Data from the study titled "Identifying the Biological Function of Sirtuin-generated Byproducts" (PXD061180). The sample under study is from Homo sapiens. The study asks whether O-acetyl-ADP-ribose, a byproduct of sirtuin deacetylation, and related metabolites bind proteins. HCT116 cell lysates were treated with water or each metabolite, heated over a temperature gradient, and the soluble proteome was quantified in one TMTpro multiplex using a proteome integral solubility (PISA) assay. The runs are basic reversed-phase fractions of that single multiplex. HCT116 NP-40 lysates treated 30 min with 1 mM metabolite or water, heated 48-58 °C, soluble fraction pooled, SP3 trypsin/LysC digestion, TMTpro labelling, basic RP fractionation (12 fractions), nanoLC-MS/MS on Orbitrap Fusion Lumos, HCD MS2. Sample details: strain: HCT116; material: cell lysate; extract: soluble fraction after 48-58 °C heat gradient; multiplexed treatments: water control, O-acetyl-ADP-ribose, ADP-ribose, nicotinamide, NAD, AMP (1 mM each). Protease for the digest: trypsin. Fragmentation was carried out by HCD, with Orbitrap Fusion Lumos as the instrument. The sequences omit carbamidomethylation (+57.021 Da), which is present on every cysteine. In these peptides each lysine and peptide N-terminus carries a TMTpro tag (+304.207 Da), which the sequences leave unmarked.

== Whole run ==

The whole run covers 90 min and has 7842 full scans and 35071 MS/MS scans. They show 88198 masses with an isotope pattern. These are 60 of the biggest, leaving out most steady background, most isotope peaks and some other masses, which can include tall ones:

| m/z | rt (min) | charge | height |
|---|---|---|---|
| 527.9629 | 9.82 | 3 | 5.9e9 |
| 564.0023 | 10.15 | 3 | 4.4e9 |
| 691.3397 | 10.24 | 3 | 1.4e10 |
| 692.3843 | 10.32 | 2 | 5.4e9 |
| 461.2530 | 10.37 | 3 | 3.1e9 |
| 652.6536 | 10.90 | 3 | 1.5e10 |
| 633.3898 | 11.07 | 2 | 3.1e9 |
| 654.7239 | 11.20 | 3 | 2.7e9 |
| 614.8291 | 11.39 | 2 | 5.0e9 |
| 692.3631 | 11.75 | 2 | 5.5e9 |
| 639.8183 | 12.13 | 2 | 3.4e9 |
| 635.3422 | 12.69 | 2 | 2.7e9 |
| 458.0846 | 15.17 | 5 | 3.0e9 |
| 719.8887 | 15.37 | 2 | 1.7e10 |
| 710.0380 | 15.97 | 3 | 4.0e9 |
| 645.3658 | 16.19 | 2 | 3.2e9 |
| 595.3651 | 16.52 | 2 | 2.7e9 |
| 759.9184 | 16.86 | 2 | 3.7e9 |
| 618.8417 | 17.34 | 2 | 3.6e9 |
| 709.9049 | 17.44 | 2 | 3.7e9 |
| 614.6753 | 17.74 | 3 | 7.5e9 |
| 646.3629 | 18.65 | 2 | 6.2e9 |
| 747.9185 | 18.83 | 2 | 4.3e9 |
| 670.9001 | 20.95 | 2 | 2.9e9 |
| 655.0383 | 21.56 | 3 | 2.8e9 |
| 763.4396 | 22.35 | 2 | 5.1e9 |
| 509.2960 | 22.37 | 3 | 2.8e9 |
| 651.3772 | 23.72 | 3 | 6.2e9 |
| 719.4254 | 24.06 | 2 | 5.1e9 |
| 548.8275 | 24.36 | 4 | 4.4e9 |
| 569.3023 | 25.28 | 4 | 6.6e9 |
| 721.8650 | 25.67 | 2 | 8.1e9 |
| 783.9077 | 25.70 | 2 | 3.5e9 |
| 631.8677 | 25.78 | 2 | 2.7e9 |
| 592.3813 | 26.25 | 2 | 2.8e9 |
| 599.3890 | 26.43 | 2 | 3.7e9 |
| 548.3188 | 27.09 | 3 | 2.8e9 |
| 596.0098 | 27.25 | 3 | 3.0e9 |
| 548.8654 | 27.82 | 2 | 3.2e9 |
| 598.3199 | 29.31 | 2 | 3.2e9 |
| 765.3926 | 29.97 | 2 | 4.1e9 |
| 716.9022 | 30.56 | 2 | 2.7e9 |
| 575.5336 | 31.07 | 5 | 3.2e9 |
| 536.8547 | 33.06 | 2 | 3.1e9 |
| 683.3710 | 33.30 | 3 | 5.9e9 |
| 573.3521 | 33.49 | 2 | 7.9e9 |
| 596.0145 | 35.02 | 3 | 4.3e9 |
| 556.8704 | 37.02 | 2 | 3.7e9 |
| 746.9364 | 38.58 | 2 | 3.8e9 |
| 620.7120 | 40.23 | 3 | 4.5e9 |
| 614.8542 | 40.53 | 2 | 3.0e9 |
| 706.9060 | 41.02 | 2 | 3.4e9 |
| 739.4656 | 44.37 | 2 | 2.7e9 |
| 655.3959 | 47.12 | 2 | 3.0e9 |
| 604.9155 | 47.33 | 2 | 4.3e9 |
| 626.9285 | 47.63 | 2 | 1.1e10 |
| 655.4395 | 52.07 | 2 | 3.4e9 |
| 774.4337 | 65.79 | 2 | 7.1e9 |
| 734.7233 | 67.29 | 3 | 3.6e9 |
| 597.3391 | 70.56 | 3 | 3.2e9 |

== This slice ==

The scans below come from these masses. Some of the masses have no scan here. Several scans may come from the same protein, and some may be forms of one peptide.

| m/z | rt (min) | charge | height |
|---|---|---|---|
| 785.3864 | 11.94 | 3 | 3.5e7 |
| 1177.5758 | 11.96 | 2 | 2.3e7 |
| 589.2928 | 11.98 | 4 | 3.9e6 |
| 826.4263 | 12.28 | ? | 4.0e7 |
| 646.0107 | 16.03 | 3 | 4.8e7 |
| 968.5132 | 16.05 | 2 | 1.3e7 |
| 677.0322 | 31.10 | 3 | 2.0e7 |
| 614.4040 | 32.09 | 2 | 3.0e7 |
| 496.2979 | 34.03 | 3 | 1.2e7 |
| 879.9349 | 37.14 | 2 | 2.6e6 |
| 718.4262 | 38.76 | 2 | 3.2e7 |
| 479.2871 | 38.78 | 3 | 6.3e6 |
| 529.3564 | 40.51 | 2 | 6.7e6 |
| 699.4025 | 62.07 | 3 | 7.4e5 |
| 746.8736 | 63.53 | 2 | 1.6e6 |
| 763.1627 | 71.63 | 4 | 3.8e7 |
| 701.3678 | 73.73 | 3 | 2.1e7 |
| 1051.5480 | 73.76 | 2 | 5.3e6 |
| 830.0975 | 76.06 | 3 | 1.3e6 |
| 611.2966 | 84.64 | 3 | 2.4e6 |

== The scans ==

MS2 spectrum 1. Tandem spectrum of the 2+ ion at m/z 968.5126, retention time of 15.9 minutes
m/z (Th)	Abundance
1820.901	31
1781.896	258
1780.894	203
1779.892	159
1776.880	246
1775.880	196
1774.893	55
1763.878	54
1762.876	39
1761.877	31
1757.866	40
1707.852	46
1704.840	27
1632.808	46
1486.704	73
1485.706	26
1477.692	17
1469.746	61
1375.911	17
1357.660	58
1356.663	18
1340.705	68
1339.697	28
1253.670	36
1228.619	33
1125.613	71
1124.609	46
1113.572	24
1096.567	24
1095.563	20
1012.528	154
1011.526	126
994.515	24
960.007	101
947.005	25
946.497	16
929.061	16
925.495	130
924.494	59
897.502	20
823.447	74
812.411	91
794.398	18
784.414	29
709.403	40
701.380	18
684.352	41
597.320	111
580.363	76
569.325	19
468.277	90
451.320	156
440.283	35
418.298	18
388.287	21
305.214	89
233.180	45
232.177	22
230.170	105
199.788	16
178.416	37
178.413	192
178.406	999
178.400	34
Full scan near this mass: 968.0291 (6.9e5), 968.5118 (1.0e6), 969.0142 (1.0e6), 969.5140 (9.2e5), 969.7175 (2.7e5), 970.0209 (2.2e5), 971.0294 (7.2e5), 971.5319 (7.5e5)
Assigned peaks:
* 451.320 = y1
* 580.363 = y2
* 709.403 = y3
* 823.447 = y4
* 924.494 = y5
* 1011.526 = y6
* 1124.609 = y7
* 1339.697 = y9
* 468.277 = b1
* 597.320 = b2
* 684.352 = b3
* 812.411 = b4
* 925.495 = b5
* 1012.528 = b6
* 1113.572 = b7
* 1356.663 = b9
* 1485.706 = b10
* 794.398 = b4-H2O
* 994.515 = b6-H2O
* 1095.563 = b7-H2O
* 440.283 = a1
* 569.325 = a2
* 784.414 = a4
* 897.502 = a5
* 305.214 = whole tag
* 1096.567 = b7-H2O isotope
Hits:
- YESQLSTNEEK (prob. 99%)
Source protein: Zinc transporter ZIP6 (SLC39A6, Q13433)

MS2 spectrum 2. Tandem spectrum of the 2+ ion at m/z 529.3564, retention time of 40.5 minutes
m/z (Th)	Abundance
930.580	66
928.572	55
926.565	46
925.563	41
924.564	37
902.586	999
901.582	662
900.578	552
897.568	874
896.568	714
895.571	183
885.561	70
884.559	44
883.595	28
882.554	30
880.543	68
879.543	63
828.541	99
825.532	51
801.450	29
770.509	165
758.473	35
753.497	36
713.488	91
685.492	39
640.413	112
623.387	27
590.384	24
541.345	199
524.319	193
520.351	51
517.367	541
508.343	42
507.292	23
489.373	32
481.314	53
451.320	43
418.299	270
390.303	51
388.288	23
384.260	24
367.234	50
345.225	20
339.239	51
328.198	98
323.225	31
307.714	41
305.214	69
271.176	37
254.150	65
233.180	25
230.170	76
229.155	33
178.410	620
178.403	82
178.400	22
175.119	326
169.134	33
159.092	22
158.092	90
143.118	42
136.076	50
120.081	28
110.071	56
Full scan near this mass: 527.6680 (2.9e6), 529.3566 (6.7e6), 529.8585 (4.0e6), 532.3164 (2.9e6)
Assigned peaks:
* 175.119 = y1
* 345.225 = y3
* 541.345 = y5
* 271.176 = y5++
* 640.413 = y6
* 418.299 = b1
* 517.367 = b2
* 713.488 = b4
* 770.509 = b5
* 883.595 = b6
* 158.092 = y1-NH3
* 328.198 = y3-NH3
* 524.319 = y5-NH3
* 623.387 = y6-NH3
* 390.303 = a1
* 489.373 = a2
* 685.492 = a4
* 520.351 = p-H2O++
* 254.150 = internal PVG
* 367.234 = internal PVGL
* 305.214 = whole tag
Hits:
- LVPVGLR (prob. 95%)
Source protein: Sodium/myo-inositol cotransporter (SLC5A3, P53794)

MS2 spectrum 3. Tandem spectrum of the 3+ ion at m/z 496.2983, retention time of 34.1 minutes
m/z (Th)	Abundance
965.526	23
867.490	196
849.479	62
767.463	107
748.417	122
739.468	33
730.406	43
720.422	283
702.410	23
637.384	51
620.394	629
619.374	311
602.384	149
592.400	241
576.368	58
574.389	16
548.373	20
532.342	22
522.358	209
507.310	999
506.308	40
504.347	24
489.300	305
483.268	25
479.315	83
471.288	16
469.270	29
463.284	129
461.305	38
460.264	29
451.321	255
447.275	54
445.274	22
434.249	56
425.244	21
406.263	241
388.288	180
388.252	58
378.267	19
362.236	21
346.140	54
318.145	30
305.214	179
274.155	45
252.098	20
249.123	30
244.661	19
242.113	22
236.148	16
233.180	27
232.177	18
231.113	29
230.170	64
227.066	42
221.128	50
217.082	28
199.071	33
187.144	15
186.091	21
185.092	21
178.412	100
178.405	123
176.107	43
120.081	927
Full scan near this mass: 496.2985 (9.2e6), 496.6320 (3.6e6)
Assigned peaks:
* 451.321 = y1
* 522.358 = y2
* 637.384 = y3
* 720.422 = y4
* 867.490 = y5
* 434.249 = y5++
* 406.263 = b1
* 507.310 = b2
* 620.394 = b3
* 767.463 = b4
* 965.526 = b6
* 504.347 = y2-H2O
* 619.374 = y3-H2O
* 702.410 = y4-H2O
* 849.479 = y5-H2O
* 425.244 = y5-H2O++
* 489.300 = b2-H2O
* 602.384 = b3-H2O
* 378.267 = a1
* 479.315 = a2
* 592.400 = a3
* 739.468 = a4
* 199.071 = internal T[Dehydrated]D
* 231.113 = internal FT[Dehydrated]
* 346.140 = internal FT[Dehydrated]D
* 120.081 = imm. F
* 305.214 = whole tag
Hits:
- TTIFT[Dehydrated]DAK (prob. 60%)
- TTIFTD[Dehydrated]AK (prob. 25%)
The peaks do not settle the modification site.
Source protein: Elongin-B (ELOB, Q15370)

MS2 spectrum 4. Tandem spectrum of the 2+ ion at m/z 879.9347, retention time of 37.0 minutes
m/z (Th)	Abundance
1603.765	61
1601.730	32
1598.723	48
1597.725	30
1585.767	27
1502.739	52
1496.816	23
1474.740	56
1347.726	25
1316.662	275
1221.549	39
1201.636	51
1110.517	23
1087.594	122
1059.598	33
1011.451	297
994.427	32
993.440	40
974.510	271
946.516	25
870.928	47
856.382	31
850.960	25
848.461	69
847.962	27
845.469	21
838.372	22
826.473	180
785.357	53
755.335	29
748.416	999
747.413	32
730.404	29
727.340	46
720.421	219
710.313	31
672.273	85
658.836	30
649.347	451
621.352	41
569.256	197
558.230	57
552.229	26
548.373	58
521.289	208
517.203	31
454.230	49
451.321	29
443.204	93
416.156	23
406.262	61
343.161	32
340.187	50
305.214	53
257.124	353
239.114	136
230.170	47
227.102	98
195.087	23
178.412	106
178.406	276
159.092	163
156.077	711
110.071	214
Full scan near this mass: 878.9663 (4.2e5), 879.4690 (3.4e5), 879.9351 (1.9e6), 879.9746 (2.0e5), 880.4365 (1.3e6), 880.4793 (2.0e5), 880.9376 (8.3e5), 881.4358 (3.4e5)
Assigned peaks:
* 156.077 = y1
* 257.124 = y2
* 443.204 = y3
* 558.230 = y4
* 672.273 = y5
* 785.357 = y6
* 1011.451 = y8
* 1110.517 = y9
* 406.262 = b1
* 521.289 = b2
* 649.347 = b3
* 748.416 = b4
* 845.469 = b5
* 974.510 = b6
* 1087.594 = b7
* 1201.636 = b8
* 1316.662 = b9
* 1502.739 = b10
* 239.114 = y2-H2O
* 993.440 = y8-H2O
* 994.427 = y8-NH3
* 1221.549 = y10-NH3
* 730.404 = b4-H2O
* 1585.767 = b11-H2O
* 621.352 = a3
* 720.421 = a4
* 946.516 = a6
* 1059.598 = a7
* 1474.740 = a10
* 870.928 = p-H2O++
* 227.102 = internal PE
* 340.187 = internal PEI
* 343.161 = internal DQV
* 416.156 = internal NDW
* 454.230 = internal QVPE
* 517.203 = internal NDWT
* 569.256 = internal PEIND
* 755.335 = internal PEINDW
* 110.071 = imm. H
* 159.092 = imm. W
* 305.214 = whole tag
Hits:
- TDQVPEINDWTH (prob. 99%)
Source protein: Elongator complex protein 2 (ELP2, Q6IA86)

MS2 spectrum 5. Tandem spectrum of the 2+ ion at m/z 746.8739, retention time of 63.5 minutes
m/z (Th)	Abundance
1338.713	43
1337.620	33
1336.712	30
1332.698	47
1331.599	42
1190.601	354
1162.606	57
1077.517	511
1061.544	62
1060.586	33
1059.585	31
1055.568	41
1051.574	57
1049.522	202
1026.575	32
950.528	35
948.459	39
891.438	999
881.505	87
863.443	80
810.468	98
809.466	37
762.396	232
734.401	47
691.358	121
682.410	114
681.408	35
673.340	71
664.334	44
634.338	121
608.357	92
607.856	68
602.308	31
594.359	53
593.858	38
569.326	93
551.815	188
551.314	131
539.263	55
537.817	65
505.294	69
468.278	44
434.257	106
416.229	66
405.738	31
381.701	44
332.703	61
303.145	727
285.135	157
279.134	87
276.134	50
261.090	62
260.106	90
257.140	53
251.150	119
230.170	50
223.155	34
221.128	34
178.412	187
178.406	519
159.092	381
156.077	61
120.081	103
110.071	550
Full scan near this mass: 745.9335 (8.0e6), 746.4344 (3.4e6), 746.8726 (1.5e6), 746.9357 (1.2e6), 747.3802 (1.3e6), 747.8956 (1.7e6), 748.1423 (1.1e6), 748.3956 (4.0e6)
Assigned peaks:
* 303.145 = y2
* 416.229 = y3
* 602.308 = y4
* 434.257 = b1
* 505.294 = b2
* 634.338 = b3
* 691.358 = b4
* 762.396 = b5
* 891.438 = b6
* 1077.517 = b7
* 1190.601 = b8
* 664.334 = b9++
* 285.135 = y2-H2O
* 734.401 = a5
* 863.443 = a6
* 1049.522 = a7
* 1162.606 = a8
* 223.155 = internal LH-CO
* 251.150 = internal LH
* 110.071 = imm. H
* 120.081 = imm. F
* 159.092 = imm. W
Hits:
- EAEGAEWLHF (prob. 99%)
Source protein: Elongator complex protein 2 (ELP2, Q6IA86)

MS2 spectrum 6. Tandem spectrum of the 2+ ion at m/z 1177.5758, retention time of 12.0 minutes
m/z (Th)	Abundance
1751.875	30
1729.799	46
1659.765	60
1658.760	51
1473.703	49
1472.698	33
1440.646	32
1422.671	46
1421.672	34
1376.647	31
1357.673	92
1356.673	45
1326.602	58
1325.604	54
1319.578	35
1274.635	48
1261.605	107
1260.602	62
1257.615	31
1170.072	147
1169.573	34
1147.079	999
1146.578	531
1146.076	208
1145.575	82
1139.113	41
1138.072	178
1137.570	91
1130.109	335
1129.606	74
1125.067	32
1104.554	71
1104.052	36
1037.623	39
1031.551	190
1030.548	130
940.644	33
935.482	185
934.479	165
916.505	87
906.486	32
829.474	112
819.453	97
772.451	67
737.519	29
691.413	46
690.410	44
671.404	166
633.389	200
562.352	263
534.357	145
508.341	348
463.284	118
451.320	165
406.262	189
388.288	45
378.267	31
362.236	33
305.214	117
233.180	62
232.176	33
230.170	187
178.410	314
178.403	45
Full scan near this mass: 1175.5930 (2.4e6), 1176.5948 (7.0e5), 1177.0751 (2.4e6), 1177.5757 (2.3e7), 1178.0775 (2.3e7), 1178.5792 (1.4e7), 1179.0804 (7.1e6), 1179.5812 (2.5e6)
Assigned peaks:
* 451.320 = y1
* 508.341 = y2
* 671.404 = y3
* 772.451 = y4
* 829.474 = y5
* 916.505 = y6
* 1030.548 = y7
* 1145.575 = y8
* 406.262 = b1
* 463.284 = b2
* 562.352 = b3
* 633.389 = b4
* 690.410 = b5
* 819.453 = b6
* 934.479 = b7
* 1356.673 = y10-CH4SO
* 1260.602 = b10-CH4SO
* 378.267 = a1
* 534.357 = a3
* 906.486 = a7
* 305.214 = whole tag
* 935.482 = b7 isotope
Hits:
- TGVAGEDM[Oxidation]QDNSGTYGK (prob. 99%)
Source protein: Protein kinase C delta type (PRKCD, Q05655)

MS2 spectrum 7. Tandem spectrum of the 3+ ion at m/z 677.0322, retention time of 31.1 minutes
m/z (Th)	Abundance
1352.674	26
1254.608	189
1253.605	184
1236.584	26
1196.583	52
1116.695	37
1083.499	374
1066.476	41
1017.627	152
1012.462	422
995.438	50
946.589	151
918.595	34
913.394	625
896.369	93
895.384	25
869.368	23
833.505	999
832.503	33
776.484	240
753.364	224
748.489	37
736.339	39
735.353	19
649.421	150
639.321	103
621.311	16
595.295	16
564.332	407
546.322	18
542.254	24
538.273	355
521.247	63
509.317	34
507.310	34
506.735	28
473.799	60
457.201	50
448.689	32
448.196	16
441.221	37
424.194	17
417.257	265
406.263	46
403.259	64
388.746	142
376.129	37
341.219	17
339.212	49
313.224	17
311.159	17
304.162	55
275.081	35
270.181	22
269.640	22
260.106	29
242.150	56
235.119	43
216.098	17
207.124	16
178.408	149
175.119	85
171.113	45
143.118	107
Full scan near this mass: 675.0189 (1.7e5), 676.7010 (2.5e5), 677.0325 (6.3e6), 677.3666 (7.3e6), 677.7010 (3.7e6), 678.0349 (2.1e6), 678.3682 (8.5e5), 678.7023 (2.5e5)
Assigned peaks:
* 175.119 = y1
* 304.162 = y2
* 441.221 = y3
* 538.273 = y4
* 269.640 = y4++
* 639.321 = y5
* 753.364 = y6
* 913.394 = y7
* 457.201 = y7++
* 1012.462 = y8
* 506.735 = y8++
* 1083.499 = y9
* 542.254 = y9++
* 1196.583 = y10
* 1253.605 = y11
* 1352.674 = y12
* 406.263 = b1
* 507.310 = b2
* 564.332 = b3
* 776.484 = b5
* 833.505 = b6
* 946.589 = b7
* 1017.627 = b8
* 1116.695 = b9
* 424.194 = y3-NH3
* 521.247 = y4-NH3
* 621.311 = y5-H2O
* 311.159 = y5-H2O++
* 735.353 = y6-H2O
* 736.339 = y6-NH3
* 895.384 = y7-H2O
* 896.369 = y7-NH3
* 448.196 = y7-H2O++
* 448.689 = y7-NH3++
* 995.438 = y8-NH3
* 1066.476 = y9-NH3
* 1236.584 = y11-NH3
* 546.322 = b3-H2O
* 748.489 = a5
* 918.595 = a7
* 143.118 = internal GL-CO
* 171.113 = internal GL
* 207.124 = internal PH-CO
* 216.098 = internal NT
* 235.119 = internal PH
* 242.150 = internal GLA
* 260.106 = internal VC
* 270.181 = internal GLV
* 275.081 = internal CN
* 341.219 = internal VGLA
* 376.129 = internal CNT
* 1254.608 = y11 isotope
Hits:
- TTGLVGLAVCNTPHER (prob. 99%)
Source protein: NADH dehydrogenase [ubiquinone] 1 alpha subcomplex subunit 5 (NDUFA5, Q16718)

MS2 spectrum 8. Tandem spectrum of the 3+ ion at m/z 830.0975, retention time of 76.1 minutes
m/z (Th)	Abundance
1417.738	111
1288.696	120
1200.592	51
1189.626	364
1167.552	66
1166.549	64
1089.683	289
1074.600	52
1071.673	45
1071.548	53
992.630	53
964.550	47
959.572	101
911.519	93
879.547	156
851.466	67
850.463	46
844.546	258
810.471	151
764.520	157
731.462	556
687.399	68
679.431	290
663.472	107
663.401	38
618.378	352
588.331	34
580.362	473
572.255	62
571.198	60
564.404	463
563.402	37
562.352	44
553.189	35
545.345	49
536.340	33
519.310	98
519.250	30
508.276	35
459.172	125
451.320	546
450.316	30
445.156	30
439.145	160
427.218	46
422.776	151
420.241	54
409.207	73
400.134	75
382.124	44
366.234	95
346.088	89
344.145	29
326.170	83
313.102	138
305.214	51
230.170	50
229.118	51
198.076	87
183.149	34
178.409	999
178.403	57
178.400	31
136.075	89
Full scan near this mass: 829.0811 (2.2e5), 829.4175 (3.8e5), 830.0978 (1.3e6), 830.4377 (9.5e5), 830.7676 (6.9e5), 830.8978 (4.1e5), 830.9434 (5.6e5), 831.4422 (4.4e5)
Assigned peaks:
* 451.320 = y1
* 580.362 = y2
* 679.431 = y3
* 810.471 = y4
* 911.519 = y5
* 1071.548 = y6
* 1200.592 = y7
* 420.241 = b1
* 519.310 = b2
* 618.378 = b3
* 731.462 = b4
* 844.546 = b5
* 959.572 = b6
* 1074.600 = b7
* 1189.626 = b8
* 1288.696 = b9
* 1417.738 = b10
* 562.352 = y2-H2O
* 229.118 = internal ID
* 344.145 = internal IDD
* 346.088 = internal DDD
* 445.156 = internal DDDV
* 459.172 = internal IDDD
* 305.214 = whole tag
Hits:
- DVVLIDDDVECTMVEK (prob. 99%)
Source protein: Protein kinase C delta type (PRKCD, Q05655)

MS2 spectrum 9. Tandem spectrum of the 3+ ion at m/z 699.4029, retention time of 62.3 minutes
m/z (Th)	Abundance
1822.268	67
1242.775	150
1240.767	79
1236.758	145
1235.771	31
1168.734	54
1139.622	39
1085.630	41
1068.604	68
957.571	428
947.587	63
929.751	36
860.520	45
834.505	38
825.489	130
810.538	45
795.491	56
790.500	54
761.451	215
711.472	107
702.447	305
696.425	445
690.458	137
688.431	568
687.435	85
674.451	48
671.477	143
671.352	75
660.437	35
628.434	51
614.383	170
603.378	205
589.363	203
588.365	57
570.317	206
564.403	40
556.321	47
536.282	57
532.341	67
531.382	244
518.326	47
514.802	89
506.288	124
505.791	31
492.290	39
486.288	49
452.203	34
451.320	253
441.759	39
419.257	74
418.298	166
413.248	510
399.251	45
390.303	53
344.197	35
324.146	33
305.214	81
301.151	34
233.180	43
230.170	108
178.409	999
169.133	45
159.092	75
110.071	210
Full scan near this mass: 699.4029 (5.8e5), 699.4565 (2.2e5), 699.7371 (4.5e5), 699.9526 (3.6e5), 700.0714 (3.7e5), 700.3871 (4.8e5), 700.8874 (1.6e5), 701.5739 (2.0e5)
Assigned peaks:
* 451.320 = y1
* 614.383 = y2
* 761.451 = y3
* 860.520 = y4
* 957.571 = y5
* 1085.630 = y6
* 518.326 = b2
* 589.363 = b3
* 688.431 = b4
* 825.489 = b5
* 413.248 = b5++
* 506.288 = b6++
* 1139.622 = b7
* 570.317 = b7++
* 1068.604 = y6-NH3
* 660.437 = a4
* 324.146 = internal HW
* 344.197 = internal PVF
* 452.203 = internal HWQ
* 110.071 = imm. H
* 159.092 = imm. W
* 305.214 = whole tag
Hits:
- VNAVHWQPVFYK (prob. 99%)
Source protein: Elongator complex protein 2 (ELP2, Q6IA86)

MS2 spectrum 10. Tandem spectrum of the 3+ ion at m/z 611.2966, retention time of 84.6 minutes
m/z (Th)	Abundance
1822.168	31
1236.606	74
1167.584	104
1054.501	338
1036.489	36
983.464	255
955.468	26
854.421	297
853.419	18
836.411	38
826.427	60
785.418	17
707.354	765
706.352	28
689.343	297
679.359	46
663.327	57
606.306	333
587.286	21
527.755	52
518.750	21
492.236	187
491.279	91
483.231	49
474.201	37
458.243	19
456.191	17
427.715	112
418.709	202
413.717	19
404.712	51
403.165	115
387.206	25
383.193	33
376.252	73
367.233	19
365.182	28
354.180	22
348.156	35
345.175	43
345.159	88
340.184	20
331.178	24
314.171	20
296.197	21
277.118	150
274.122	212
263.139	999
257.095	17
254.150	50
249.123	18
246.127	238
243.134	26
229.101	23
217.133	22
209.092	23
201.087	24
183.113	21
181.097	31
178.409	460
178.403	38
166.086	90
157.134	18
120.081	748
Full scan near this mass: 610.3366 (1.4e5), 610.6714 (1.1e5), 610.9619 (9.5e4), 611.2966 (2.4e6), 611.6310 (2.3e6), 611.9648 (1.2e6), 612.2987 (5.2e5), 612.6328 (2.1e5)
Assigned peaks:
* 166.086 = y1
* 263.139 = y2
* 376.252 = b1
* 491.279 = b2
* 606.306 = b3
* 707.354 = b4
* 854.421 = b5
* 983.464 = b6
* 1054.501 = b7
* 1167.584 = b8
* 689.343 = b4-H2O
* 836.411 = b5-H2O
* 1036.489 = b7-H2O
* 679.359 = a4
* 826.427 = a5
* 955.468 = a6
* 201.087 = internal EA
* 243.134 = internal IE
* 246.127 = internal LC-CO
* 249.123 = internal TF
* 274.122 = internal LC
* 277.118 = internal FE
* 314.171 = internal EAL
* 340.184 = internal IEP
* 345.159 = internal ALC
* 348.156 = internal FEA
* 387.206 = internal LCI
* 403.165 = internal CIE
* 458.243 = internal ALCI
* 474.201 = internal EALC
* 120.081 = imm. F
Hits:
- ADDTFEALCIEPF (prob. 99%)
Source protein: Elongin-B (ELOB, Q15370)

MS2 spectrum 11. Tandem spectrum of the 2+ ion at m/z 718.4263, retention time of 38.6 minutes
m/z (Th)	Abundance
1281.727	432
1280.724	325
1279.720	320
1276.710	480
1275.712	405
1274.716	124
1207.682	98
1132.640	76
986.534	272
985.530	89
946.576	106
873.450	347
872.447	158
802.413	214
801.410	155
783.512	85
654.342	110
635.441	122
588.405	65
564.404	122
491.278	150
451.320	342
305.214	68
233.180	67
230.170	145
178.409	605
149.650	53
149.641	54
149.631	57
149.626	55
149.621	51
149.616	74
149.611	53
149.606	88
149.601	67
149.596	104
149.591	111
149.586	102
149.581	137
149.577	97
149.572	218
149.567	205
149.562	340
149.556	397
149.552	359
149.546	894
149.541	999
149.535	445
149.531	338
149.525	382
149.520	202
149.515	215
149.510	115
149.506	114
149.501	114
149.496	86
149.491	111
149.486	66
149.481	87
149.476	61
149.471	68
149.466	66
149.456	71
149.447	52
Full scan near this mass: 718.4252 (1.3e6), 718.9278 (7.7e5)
Assigned peaks:
* 451.320 = y1
* 564.404 = y2
* 635.441 = y3
* 491.278 = b2
* 654.342 = b3
* 801.410 = b4
* 872.447 = b5
* 985.530 = b6
* 305.214 = whole tag
Hits:
- GEYFAIK (prob. 90%)
Source protein: Protein kinase C delta type (PRKCD, Q05655)

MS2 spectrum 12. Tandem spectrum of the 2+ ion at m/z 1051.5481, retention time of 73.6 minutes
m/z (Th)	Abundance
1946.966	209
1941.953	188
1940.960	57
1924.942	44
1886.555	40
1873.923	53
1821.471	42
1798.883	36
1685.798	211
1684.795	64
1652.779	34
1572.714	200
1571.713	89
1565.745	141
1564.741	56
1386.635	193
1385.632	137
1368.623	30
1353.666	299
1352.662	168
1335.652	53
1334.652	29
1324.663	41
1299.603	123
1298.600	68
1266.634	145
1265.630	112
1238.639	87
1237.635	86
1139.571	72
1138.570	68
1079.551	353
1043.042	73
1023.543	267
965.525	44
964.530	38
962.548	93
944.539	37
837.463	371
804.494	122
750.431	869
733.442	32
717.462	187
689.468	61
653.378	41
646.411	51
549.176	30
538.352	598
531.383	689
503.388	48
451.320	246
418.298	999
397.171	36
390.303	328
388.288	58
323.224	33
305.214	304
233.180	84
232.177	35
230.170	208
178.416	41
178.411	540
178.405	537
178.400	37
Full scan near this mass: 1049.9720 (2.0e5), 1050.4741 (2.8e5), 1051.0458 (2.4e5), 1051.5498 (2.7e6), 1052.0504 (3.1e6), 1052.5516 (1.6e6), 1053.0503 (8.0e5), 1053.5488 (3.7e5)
Assigned peaks:
* 451.320 = y1
* 538.352 = y2
* 653.378 = y3
* 750.431 = y4
* 837.463 = y5
* 1023.543 = y6
* 1138.570 = y7
* 1298.600 = y8
* 1385.632 = y9
* 1571.713 = y10
* 1684.795 = y11
* 418.298 = b1
* 531.383 = b2
* 717.462 = b3
* 804.494 = b4
* 964.530 = b5
* 1079.551 = b6
* 1265.630 = b7
* 1352.662 = b8
* 1564.741 = b10
* 1334.652 = b8-H2O
* 390.303 = a1
* 503.388 = a2
* 689.468 = a3
* 1237.635 = a7
* 1324.663 = a8
* 1043.042 = p-NH3++
* 549.176 = internal WSCD
* 305.214 = whole tag
* 965.525 = b5 isotope
* 1139.571 = y7 isotope
* 1238.639 = a7 isotope
* 1266.634 = b7 isotope
* 1386.635 = y9 isotope
Hits:
- IIWSCDWSPDSK (prob. 99%)
Source protein: Elongator complex protein 2 (ELP2, Q6IA86)

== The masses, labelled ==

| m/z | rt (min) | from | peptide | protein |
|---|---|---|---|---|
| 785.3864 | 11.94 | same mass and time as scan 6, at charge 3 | TGVAGEDM[Oxidation]QDNSGTYGK | PRKCD |
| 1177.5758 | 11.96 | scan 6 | TGVAGEDM[Oxidation]QDNSGTYGK | PRKCD |
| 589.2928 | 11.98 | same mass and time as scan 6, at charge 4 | TGVAGEDM[Oxidation]QDNSGTYGK | PRKCD |
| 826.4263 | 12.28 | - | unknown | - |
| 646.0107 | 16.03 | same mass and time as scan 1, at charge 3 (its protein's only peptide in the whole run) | YESQLSTNEEK | SLC39A6 (rests on one peptide) |
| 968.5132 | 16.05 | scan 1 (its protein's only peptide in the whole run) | YESQLSTNEEK | SLC39A6 (rests on one peptide) |
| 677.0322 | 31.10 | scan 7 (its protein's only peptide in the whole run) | TTGLVGLAVCNTPHER | NDUFA5 (rests on one peptide) |
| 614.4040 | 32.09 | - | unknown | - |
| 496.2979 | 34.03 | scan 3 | TTIFT[Dehydrated]DAK (site uncertain) | ELOB |
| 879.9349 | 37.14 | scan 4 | TDQVPEINDWTH | ELP2 |
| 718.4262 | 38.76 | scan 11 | GEYFAIK | PRKCD |
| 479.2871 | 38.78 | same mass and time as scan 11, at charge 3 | GEYFAIK | PRKCD |
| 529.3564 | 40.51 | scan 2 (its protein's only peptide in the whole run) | LVPVGLR | SLC5A3 (rests on one peptide) |
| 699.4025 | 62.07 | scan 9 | VNAVHWQPVFYK | ELP2 |
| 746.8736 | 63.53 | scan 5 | EAEGAEWLHF | ELP2 |
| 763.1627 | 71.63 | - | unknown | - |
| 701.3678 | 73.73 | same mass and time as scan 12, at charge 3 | IIWSCDWSPDSK | ELP2 |
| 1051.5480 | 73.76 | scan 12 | IIWSCDWSPDSK | ELP2 |
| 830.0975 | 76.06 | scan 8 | DVVLIDDDVECTMVEK | PRKCD |
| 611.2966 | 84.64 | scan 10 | ADDTFEALCIEPF | ELOB |

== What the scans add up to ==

- Scans 3 and 10: 2 peptides of Elongin-B (ELOB, Q15370). These scans cover residues 12-19 and 81-93 of its 118 residues.
- Scans 4, 5, 9 and 12: 4 peptides of Elongator complex protein 2 (ELP2, Q6IA86). These scans cover residues 286-297, 671-682, 757-768 and 798-807 of its 826 residues.
- Scans 6, 8 and 11: 3 peptides of Protein kinase C delta type (PRKCD, Q05655). These scans cover residues 320-336, 372-378 and 383-398 of its 676 residues.